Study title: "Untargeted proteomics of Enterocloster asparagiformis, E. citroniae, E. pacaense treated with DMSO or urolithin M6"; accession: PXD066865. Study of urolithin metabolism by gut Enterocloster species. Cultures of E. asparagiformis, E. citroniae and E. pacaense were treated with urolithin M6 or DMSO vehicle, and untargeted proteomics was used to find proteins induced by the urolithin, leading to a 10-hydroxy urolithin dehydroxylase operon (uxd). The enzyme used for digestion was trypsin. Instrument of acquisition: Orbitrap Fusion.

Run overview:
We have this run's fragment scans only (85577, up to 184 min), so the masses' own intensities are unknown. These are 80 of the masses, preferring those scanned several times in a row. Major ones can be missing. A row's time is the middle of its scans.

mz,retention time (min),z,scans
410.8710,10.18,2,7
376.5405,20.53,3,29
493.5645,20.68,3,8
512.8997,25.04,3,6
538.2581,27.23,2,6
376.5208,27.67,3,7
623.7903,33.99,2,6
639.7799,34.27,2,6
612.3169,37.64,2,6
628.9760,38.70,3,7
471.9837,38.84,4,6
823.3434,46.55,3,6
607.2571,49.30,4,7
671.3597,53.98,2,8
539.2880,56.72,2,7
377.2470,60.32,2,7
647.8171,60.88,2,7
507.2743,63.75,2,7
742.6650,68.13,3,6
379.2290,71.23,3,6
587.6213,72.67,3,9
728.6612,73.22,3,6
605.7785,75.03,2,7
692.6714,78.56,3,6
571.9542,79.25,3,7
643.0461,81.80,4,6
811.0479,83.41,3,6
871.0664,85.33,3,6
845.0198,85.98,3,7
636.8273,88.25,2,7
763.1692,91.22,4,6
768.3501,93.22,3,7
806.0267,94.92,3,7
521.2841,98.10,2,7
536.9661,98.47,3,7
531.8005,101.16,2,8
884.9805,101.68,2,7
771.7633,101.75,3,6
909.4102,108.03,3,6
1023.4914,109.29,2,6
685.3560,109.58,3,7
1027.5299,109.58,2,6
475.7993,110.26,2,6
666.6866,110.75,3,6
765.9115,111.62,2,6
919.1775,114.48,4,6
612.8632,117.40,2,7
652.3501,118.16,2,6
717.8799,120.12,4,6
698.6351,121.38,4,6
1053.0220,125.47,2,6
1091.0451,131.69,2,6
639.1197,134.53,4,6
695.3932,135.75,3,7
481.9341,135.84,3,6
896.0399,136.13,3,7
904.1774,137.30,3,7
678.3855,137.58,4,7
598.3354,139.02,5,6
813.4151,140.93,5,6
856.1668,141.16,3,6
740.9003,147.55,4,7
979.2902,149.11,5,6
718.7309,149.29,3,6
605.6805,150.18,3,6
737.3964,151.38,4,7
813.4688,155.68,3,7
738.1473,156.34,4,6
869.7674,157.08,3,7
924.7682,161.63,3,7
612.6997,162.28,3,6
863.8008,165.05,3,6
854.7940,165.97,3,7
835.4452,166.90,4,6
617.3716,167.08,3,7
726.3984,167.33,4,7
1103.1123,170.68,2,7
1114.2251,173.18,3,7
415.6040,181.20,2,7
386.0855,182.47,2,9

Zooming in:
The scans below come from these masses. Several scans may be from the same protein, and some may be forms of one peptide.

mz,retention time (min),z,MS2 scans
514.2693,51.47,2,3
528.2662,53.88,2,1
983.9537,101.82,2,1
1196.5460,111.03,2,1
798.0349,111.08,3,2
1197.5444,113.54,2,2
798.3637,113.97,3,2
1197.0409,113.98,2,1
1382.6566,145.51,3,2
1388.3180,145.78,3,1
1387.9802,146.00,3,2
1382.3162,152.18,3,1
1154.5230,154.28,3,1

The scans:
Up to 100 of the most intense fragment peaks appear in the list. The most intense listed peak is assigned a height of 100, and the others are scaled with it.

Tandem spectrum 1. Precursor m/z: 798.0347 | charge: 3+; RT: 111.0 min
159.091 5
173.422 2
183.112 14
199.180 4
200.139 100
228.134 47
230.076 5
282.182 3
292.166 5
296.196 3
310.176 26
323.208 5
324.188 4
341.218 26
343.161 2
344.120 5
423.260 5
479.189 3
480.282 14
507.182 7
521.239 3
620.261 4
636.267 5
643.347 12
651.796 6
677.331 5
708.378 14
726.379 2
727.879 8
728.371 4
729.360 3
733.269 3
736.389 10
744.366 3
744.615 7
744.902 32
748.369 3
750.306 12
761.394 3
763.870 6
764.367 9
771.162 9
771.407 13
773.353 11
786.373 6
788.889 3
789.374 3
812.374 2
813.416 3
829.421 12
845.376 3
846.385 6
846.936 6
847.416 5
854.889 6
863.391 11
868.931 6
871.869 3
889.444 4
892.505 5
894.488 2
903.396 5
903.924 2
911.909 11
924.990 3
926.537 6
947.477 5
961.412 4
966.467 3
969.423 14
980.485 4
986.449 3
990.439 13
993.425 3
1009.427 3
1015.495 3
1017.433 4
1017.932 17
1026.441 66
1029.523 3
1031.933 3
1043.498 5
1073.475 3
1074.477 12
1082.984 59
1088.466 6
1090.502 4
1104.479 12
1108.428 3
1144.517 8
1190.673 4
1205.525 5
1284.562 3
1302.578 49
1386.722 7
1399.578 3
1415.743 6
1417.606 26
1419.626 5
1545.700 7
Assigned peaks: 159.09 [W immonium]; 200.14 [a2]; 228.13 [b2]; 230.08 [int ND]; 292.17 [y2-H2O]; 310.18 [y2]; 323.21 [b3-H2O]; 324.19 [b3-NH3]; 341.22 [b3]; 343.16 [int IND]; 344.12 [int NDN]; 423.26 [y3]; 480.28 [y4]; 507.18 [int NDNY]; 521.24 [int DNYK]; 643.35 [y5]; 651.80 [y10++]; 773.35 [y12++]; 829.42 [y6]; 846.39 [y13-NH3++]; 854.89 [y13++]; 903.40 [y14-NH3++]; 911.91 [y14++]; 969.42 [y15++]; 990.44 [y7]; 1017.43 [y16-H2O++]; 1017.93 [y16-NH3++]; 1026.44 [y16++]; 1073.48 [b9-NH3]; 1074.48 [y17-NH3++]; 1082.98 [y17++]; 1090.50 [b9]; 1104.48 [y8]; 1205.53 [y9]; 1284.56 [y10-H2O]; 1302.58 [y10]; 1417.61 [y11]; 1545.70 [y12]
Assignment: NLINDNYKDPTNC[+58.0055]WYGIYK 90%

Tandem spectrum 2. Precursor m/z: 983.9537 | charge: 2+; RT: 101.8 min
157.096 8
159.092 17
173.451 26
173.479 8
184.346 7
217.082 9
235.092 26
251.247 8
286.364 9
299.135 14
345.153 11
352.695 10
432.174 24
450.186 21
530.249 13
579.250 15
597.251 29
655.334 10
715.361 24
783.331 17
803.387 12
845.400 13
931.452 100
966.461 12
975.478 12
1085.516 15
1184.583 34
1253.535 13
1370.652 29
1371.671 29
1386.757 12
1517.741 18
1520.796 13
Assigned peaks: 159.09 [W immonium]; 217.08 [y2-H2O]; 235.09 [y2]; 432.17 [y5-H2O]; 450.19 [y5]; 530.25 [b5]; 579.25 [y6-H2O]; 597.25 [y6]; 715.36 [b7]; 783.33 [y7]; 1085.52 [b11]; 1184.58 [b12]; 1370.65 [b13]; 1517.74 [b14]
Assignment: ISEEAGKPSADVWFGGTTD 90%

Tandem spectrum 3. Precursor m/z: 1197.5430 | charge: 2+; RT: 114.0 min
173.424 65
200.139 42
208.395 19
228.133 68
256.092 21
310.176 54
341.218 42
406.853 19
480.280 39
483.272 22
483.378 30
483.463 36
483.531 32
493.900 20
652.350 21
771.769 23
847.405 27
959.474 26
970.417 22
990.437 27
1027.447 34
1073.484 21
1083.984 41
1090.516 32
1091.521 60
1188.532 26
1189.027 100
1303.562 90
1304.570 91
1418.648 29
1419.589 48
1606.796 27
Assigned peaks: 200.14 [a2]; 228.13 [b2]; 310.18 [y2]; 341.22 [b3]; 480.28 [y4]; 990.44 [y7]; 1073.48 [b9-NH3]; 1090.52 [b9]; 1091.52 [b9 13C]; 1188.53 [precursor-NH3++]; 1189.03 [precursor-NH3++ 13C]; 1303.56 [y10]; 1304.57 [y10 13C]
Assignment: NLINDNYKDPTDC[+58.0055]WYGIYK selected as M+1 90%

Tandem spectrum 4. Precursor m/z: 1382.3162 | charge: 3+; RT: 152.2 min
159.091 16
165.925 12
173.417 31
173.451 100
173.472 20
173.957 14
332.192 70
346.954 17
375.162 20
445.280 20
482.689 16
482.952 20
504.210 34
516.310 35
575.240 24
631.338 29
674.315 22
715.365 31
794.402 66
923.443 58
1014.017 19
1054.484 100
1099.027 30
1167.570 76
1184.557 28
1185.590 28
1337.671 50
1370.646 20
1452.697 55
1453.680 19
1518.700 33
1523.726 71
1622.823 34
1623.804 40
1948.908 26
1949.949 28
Assigned peaks: 159.09 [W immonium]; 332.19 [y3]; 375.16 [int PYN]; 445.28 [y4]; 504.21 [int PYNE]; 516.31 [y5]; 575.24 [int PYNEA]; 631.34 [y6]; 674.32 [int PYNEAV]; 715.37 [b7]; 794.40 [y7]; 923.44 [y8]; 1054.48 [y9]; 1099.03 [y20++]; 1167.57 [y10]; 1337.67 [y12]; 1370.65 [b13]; 1452.70 [y13]; 1523.73 [y14]; 1622.82 [y15]; 1948.91 [b19]
Assignment: ISEEAGKPSADVWFGGTTDPYNEAVADGLLMEYDAINAK 90%

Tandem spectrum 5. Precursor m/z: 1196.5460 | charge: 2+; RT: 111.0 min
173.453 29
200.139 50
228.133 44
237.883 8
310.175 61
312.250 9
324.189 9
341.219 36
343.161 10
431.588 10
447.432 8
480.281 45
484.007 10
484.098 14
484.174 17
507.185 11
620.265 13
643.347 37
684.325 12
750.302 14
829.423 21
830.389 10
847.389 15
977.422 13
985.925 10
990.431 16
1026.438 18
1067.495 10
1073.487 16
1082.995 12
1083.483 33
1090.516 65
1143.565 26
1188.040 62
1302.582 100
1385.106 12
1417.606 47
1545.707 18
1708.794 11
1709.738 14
The same neutral mass as scan 1, in a different charge state and at about the same time. The peaks in common include scan 1's y5, y6, y7, y10, y11, y12, y16++ and y17++.
Assigned peaks: 200.14 [a2]; 228.13 [b2]; 310.18 [y2]; 324.19 [b3-NH3]; 341.22 [b3]; 343.16 [int IND]; 480.28 [y4]; 507.19 [int NDNY]; 643.35 [y5]; 684.33 [b6]; 829.42 [y6]; 847.39 [b7]; 990.43 [y7]; 1026.44 [y16++]; 1073.49 [b9-NH3]; 1083.00 [y17++]; 1090.52 [b9]; 1188.04 [precursor-NH3++]; 1302.58 [y10]; 1417.61 [y11]; 1545.71 [y12]; 1708.79 [y13]
Assignment: NLINDNYKDPTNC[+58.0055]WYGIYK 90%

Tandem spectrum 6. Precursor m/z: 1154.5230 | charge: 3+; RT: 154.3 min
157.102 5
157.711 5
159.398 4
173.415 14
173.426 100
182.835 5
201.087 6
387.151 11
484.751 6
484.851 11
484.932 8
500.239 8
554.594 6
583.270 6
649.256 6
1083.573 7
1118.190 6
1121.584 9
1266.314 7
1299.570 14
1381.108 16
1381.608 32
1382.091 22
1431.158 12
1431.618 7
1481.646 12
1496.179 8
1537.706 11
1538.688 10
Assigned peaks: 201.09 [b2]; 387.15 [b4]; 500.24 [b5]; 583.27 [b6-H2O]; 1299.57 [y22++]; 1381.11 [y23++]; 1381.61 [y23++ 13C]; 1537.71 [y26++]
Assignment: AEGELTVYGSC[+58.0055]EEEYLSAAC[+58.0055]QNFEKLYGIK selected as M+1 60%

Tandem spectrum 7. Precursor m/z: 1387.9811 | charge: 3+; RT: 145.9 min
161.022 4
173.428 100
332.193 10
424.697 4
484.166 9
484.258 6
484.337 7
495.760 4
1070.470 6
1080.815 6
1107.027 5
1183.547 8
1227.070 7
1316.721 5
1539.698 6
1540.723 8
Assigned peaks: 332.19 [y3]; 1070.47 [y9]; 1107.03 [y20++]; 1183.55 [y10]
Assignment: ISEEAGKPSADVWFGGTTDPYNEAVADGLLM(ox)EYDAINAK selected as M+1 60%

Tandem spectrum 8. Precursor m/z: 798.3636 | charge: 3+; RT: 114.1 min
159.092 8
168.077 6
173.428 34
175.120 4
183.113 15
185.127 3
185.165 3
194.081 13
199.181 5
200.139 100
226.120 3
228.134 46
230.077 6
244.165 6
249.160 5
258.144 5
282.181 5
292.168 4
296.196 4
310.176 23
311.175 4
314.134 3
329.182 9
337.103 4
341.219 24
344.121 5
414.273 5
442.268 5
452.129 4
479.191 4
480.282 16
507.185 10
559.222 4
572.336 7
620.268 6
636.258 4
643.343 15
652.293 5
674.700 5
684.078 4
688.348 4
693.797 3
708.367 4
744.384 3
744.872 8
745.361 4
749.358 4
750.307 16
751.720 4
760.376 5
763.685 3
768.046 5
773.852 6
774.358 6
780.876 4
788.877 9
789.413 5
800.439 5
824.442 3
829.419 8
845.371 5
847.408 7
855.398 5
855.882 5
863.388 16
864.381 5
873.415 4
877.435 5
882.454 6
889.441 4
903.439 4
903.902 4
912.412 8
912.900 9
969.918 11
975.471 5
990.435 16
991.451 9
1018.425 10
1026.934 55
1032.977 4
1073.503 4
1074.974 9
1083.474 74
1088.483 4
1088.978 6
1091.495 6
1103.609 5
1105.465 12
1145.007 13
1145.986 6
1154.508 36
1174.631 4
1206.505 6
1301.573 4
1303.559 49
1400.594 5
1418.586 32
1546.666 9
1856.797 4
Assigned peaks: 159.09 [W immonium]; 200.14 [a2]; 228.13 [b2]; 230.08 [int ND]; 310.18 [y2]; 314.13 [int DPT]; 341.22 [b3]; 344.12 [int NDN]; 480.28 [y4]; 507.19 [int NDNY]; 643.34 [y5]; 652.29 [y10++]; 773.85 [y12++]; 774.36 [y12++ 13C]; 829.42 [y6]; 847.41 [b7]; 903.90 [y14-NH3++]; 912.41 [y14++]; 969.92 [y15++]; 975.47 [b8]; 990.44 [y7]; 1018.43 [y16-NH3++]; 1026.93 [y16++]; 1073.50 [b9-NH3]; 1074.97 [y17-NH3++]; 1083.47 [y17++]; 1105.47 [y8]; 1206.51 [y9]; 1303.56 [y10]; 1400.59 [y11-H2O]; 1418.59 [y11]; 1546.67 [y12]
Assignment: NLINDNYKDPTDC[+58.0055]WYGIYK 90%

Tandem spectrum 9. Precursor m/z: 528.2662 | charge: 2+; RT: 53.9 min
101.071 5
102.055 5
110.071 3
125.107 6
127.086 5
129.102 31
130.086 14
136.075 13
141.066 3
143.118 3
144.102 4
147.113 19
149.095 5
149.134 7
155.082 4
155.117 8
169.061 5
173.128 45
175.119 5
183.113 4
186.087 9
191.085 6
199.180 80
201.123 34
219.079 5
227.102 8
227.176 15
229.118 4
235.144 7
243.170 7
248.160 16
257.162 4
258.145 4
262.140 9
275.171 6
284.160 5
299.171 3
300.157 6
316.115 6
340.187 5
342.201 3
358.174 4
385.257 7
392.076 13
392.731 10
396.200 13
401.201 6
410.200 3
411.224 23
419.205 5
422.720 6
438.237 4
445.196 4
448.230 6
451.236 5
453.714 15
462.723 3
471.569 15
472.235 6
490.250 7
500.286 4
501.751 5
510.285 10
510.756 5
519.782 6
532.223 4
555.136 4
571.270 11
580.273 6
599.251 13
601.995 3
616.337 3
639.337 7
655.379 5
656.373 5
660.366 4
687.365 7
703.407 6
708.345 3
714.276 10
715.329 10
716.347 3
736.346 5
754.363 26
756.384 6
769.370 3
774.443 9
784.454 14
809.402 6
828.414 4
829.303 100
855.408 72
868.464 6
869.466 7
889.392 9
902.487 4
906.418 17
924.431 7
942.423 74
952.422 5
Assigned peaks: 102.06 [E immonium]; 129.10 [y1-H2O]; 130.09 [y1-NH3]; 136.08 [Y immonium]; 147.11 [y1]; 173.13 [a2]; 183.11 [b2-H2O]; 201.12 [b2]; 248.16 [y2]; 284.16 [b3-H2O]; 411.22 [y3]; 419.21 [y7-H2O++]; 445.20 [int TS(fo)EV]; 462.72 [y8-H2O++]; 639.34 [y5]; 736.35 [y6-H2O]; 754.36 [y6]; 855.41 [y7]; 924.43 [y8-H2O]
Assignment: LSTS(fo)EVYTK 90%

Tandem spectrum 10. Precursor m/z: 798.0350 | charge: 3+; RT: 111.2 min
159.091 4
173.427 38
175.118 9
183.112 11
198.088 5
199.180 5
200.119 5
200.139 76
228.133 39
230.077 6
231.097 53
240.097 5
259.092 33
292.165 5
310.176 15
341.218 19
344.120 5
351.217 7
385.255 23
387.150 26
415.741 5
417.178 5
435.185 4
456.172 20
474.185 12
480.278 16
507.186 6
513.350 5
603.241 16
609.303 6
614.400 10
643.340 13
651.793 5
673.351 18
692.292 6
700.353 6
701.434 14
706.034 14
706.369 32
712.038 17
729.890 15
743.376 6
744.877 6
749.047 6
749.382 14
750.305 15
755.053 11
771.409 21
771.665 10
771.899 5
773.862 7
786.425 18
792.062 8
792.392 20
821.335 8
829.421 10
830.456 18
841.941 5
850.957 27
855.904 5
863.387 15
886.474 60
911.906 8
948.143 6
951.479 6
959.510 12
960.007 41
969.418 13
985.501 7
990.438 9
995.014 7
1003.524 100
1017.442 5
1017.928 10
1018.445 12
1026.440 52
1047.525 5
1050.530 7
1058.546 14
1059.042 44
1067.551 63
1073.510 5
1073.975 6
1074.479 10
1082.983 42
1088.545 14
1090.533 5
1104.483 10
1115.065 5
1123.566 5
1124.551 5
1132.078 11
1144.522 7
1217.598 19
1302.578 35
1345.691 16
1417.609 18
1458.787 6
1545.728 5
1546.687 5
The same precursor as scan 1 and at about the same time. The peaks in common include scan 1's y8, y10, y10++, y11, y14++, y15++, y16++ and y17++.
Assigned peaks: 159.09 [W immonium]; 200.14 [a2]; 228.13 [b2]; 292.17 [y2-H2O]; 310.18 [y2]; 341.22 [b3]; 344.12 [int NDN]; 480.28 [y4]; 507.19 [int NDNY]; 643.34 [y5]; 651.79 [y10++]; 829.42 [y6]; 911.91 [y14++]; 969.42 [y15++]; 990.44 [y7]; 1017.44 [y16-H2O++]; 1017.93 [y16-NH3++]; 1026.44 [y16++]; 1073.98 [y17-H2O++]; 1074.48 [y17-NH3++]; 1082.98 [y17++]; 1104.48 [y8]; 1302.58 [y10]; 1417.61 [y11]
Assignment: NLINDNYKDPTNC[+58.0055]WYGIYK 90%

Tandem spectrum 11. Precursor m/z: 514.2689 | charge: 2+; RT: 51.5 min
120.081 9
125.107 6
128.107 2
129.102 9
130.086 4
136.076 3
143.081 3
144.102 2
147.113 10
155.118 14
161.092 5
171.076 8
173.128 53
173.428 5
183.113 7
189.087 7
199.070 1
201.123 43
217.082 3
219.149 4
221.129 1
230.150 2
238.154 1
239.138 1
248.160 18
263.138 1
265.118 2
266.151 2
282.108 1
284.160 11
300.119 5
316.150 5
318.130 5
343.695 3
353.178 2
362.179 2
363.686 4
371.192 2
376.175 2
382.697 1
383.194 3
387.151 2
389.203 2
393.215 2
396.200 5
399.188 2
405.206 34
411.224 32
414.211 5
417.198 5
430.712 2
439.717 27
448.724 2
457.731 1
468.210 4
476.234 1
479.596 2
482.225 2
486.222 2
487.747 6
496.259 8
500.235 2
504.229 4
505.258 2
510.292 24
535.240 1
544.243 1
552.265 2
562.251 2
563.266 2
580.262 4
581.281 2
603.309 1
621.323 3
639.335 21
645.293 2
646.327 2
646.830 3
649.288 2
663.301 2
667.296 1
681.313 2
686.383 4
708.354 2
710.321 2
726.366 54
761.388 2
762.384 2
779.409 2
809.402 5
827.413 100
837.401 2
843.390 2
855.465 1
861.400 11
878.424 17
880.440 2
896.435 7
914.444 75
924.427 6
Compared with scan 9, this peptide measures about 27.99 Da lighter. The peaks in common include that scan's b2, y1, y2, y3 and y5. Moved by the same mass: scan 9's y6 to 726.37, y7 to 827.41.
Assigned peaks: 129.10 [y1-H2O]; 130.09 [y1-NH3]; 136.08 [Y immonium]; 147.11 [y1]; 161.09 [int ST-CO]; 171.08 [int ST-H2O]; 173.13 [a2]; 183.11 [b2-H2O]; 189.09 [int ST]; 199.07 [int SE-H2O]; 201.12 [b2]; 217.08 [int SE]; 230.15 [y2-H2O]; 248.16 [y2]; 263.14 [int VY]; 265.12 [int YT]; 284.16 [b3-H2O]; 300.12 [int TSE-H2O]; 316.15 [int SEV]; 318.13 [int TSE]; 363.69 [y6++]; 371.19 [b4-H2O]; 389.20 [b4]; 393.22 [y3-H2O]; 405.21 [y7-H2O++]; 411.22 [y3]; 414.21 [y7++]; 417.20 [int TSEV]; 448.72 [y8-H2O++]; 457.73 [y8++]; 500.24 [b5-H2O]; 505.26 [precursor-H2O++]; 510.29 [y4]; 621.32 [y5-H2O]; 639.34 [y5]; 708.35 [y6-H2O]; 726.37 [y6]; 809.40 [y7-H2O]; 827.41 [y7]; 896.44 [y8-H2O]; 914.44 [y8]
Assignment: LSTSEVYTK 99%

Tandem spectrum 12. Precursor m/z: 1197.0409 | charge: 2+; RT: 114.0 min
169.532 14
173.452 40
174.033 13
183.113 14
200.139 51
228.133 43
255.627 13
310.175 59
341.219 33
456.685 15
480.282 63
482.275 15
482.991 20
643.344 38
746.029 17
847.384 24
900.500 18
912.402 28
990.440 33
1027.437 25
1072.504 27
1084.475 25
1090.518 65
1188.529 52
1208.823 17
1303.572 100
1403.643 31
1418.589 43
Same neutral mass as scan 8, at another charge and at about the same time. Recurring here: scan 8's b3, y2, y4, y5, y7, y10, y11 and y14++.
Assigned peaks: 200.14 [a2]; 228.13 [b2]; 310.18 [y2]; 341.22 [b3]; 480.28 [y4]; 643.34 [y5]; 847.38 [b7]; 912.40 [y14++]; 990.44 [y7]; 1072.50 [b9-H2O]; 1090.52 [b9]; 1188.53 [precursor-NH3++]; 1303.57 [y10]; 1403.64 [b12]; 1418.59 [y11]
Assignment: NLINDNYKDPTDC[+58.0055]WYGIYK 90%

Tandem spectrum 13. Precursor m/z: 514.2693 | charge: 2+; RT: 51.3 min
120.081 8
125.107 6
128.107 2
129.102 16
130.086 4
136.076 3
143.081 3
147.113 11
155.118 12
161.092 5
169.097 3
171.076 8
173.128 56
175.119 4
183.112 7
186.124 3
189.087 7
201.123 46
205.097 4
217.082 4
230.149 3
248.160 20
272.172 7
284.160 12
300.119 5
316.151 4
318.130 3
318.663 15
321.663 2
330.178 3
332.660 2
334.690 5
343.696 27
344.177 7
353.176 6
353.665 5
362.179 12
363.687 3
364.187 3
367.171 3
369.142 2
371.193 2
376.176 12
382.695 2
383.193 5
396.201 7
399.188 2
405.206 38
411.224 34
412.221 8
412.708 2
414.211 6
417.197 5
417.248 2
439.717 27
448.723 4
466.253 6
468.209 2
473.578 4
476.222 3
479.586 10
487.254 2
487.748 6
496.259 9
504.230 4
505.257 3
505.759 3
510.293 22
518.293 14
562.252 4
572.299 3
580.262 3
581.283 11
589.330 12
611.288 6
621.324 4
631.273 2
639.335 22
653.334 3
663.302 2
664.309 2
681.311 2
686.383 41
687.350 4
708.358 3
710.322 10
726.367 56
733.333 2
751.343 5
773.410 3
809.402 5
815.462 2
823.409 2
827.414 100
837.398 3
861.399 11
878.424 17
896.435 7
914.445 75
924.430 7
Same precursor as scan 11 and at about the same time. Shared peaks include that scan's y3, y4, y5, y6, y6++, y7, y7++ and y8.
Assigned peaks: 129.10 [y1-H2O]; 130.09 [y1-NH3]; 136.08 [Y immonium]; 147.11 [y1]; 161.09 [int ST-CO]; 171.08 [int ST-H2O]; 173.13 [a2]; 183.11 [b2-H2O]; 189.09 [int ST]; 201.12 [b2]; 217.08 [int SE]; 230.15 [y2-H2O]; 248.16 [y2]; 284.16 [b3-H2O]; 300.12 [int TSE-H2O]; 316.15 [int SEV]; 318.13 [int TSE]; 363.69 [y6++]; 364.19 [int VYT]; 371.19 [b4-H2O]; 405.21 [y7-H2O++]; 411.22 [y3]; 414.21 [y7++]; 417.20 [int TSEV]; 448.72 [y8-H2O++]; 505.76 [precursor-NH3++]; 510.29 [y4]; 621.32 [y5-H2O]; 639.34 [y5]; 708.36 [y6-H2O]; 726.37 [y6]; 809.40 [y7-H2O]; 827.41 [y7]; 896.44 [y8-H2O]; 914.45 [y8]
Assignment: LSTSEVYTK 99%

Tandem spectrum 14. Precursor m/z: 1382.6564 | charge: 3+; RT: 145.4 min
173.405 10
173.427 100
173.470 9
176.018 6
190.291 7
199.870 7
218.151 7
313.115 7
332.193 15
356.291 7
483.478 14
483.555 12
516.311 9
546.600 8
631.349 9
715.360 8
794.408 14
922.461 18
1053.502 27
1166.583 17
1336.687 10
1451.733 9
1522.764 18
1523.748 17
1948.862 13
Assigned peaks: 218.15 [y2]; 332.19 [y3]; 516.31 [y5]; 631.35 [y6]; 715.36 [b7]; 794.41 [y7]; 922.46 [y8]; 1053.50 [y9]; 1166.58 [y10]; 1336.69 [y12]; 1451.73 [y13]; 1522.76 [y14]; 1948.86 [b19]
Assignment: ISEEAGKPSADVWFGGTTDPYNEAVADGLLMQYDAINAK selected as M+2 90%

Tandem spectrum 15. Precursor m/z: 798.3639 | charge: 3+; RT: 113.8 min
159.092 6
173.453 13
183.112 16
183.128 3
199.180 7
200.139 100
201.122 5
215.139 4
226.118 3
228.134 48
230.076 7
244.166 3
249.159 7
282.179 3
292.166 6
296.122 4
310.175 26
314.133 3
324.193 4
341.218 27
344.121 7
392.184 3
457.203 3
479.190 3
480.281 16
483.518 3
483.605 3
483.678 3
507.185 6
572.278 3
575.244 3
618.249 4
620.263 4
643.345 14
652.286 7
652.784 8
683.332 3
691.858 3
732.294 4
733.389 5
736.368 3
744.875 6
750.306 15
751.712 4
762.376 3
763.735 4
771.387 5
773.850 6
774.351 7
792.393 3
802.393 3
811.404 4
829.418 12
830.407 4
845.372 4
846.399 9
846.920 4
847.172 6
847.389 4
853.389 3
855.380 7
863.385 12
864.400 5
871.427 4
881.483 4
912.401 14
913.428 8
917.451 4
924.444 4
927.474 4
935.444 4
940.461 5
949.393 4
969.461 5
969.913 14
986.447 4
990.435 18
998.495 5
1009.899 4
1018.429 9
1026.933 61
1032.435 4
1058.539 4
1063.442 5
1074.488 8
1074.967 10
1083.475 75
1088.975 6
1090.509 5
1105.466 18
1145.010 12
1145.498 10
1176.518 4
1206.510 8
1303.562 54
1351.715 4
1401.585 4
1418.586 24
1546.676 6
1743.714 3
Same precursor as scan 8 and at about the same time. Recurring here: that scan's y10++, y11, y12, y12++, y14++, y15++, y16++ and y17++.
Assigned peaks: 159.09 [W immonium]; 200.14 [a2]; 228.13 [b2]; 230.08 [int ND]; 292.17 [y2-H2O]; 296.12 [int DPT-H2O]; 310.18 [y2]; 314.13 [int DPT]; 324.19 [b3-NH3]; 341.22 [b3]; 344.12 [int NDN]; 457.20 [int INDN]; 480.28 [y4]; 507.19 [int NDNY]; 643.35 [y5]; 652.29 [y10++]; 652.78 [y10++ 13C]; 773.85 [y12++]; 774.35 [y12++ 13C]; 829.42 [y6]; 847.39 [b7]; 855.38 [y13++]; 912.40 [y14++]; 969.91 [y15++]; 990.44 [y7]; 1018.43 [y16-NH3++]; 1026.93 [y16++]; 1074.97 [y17-NH3++]; 1083.48 [y17++]; 1090.51 [b9]; 1105.47 [y8]; 1206.51 [y9]; 1303.56 [y10]; 1418.59 [y11]; 1546.68 [y12]
Assignment: NLINDNYKDPTDC[+58.0055]WYGIYK 90%

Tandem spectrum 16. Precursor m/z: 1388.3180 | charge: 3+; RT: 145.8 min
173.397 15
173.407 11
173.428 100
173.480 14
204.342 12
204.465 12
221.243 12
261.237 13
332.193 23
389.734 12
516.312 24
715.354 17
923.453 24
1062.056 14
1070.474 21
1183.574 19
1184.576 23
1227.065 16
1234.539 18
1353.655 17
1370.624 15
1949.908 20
Assigned peaks: 332.19 [y3]; 516.31 [y5]; 715.35 [b7]; 923.45 [y8]; 1070.47 [y9]; 1183.57 [y10]; 1184.58 [b12]; 1353.66 [y12]
Assignment: ISEEAGKPSADVWFGGTTDPYNEAVADGLLM(ox)EYDAINAK selected as M+2 60%

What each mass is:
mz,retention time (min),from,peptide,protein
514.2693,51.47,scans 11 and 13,LSTSEVYTK,Extracellular solute-binding protein (A0AA41FKY5)
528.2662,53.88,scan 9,LSTS(fo)EVYTK,Extracellular solute-binding protein (A0AA41FKY5)
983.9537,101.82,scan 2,ISEEAGKPSADVWFGGTTD,Extracellular solute-binding protein (A0AA41FKY5)
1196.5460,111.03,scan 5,NLINDNYKDPTNC[+58.0055]WYGIYK,Extracellular solute-binding protein (A0AA41FKY5)
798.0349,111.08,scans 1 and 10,NLINDNYKDPTNC[+58.0055]WYGIYK,Extracellular solute-binding protein (A0AA41FKY5)
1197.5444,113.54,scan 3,NLINDNYKDPTDC[+58.0055]WYGIYK selected as M+1,Extracellular solute-binding protein (A0AA41FKY5) (or a close relative)
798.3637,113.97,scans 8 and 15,NLINDNYKDPTDC[+58.0055]WYGIYK,Extracellular solute-binding protein (A0AA41FKY5) (or a close relative)
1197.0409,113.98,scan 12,NLINDNYKDPTDC[+58.0055]WYGIYK,Extracellular solute-binding protein (A0AA41FKY5) (or a close relative)
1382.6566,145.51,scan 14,ISEEAGKPSADVWFGGTTDPYNEAVADGLLMQYDAINAK selected as M+2,a variant or close relative of Extracellular solute-binding protein (A0AA41FKY5)
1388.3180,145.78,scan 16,ISEEAGKPSADVWFGGTTDPYNEAVADGLLM(ox)EYDAINAK selected as M+2 (uncertain),"Extracellular solute-binding protein (A0AA41FKY5), if the peptide is right"
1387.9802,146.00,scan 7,ISEEAGKPSADVWFGGTTDPYNEAVADGLLM(ox)EYDAINAK selected as M+1 (uncertain),"Extracellular solute-binding protein (A0AA41FKY5), if the peptide is right"
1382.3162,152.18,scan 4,ISEEAGKPSADVWFGGTTDPYNEAVADGLLMEYDAINAK,Extracellular solute-binding protein (A0AA41FKY5)
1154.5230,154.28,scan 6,AEGELTVYGSC[+58.0055]EEEYLSAAC[+58.0055]QNFEKLYGIK selected as M+1 (uncertain),"a variant or close relative of Extracellular solute-binding protein (A0AA41FKY5), if the peptide is right"

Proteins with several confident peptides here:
- Scans 1, 2, 3, 4, 5, 8, 9, 10, 11, 12, 13, 14 and 15: 6 peptides of Extracellular solute-binding protein (ABID13_003562, A0AA41FKY5, Enterocloster citroniae) or of its close relatives. Scans 6, 7 and 16 may belong here too.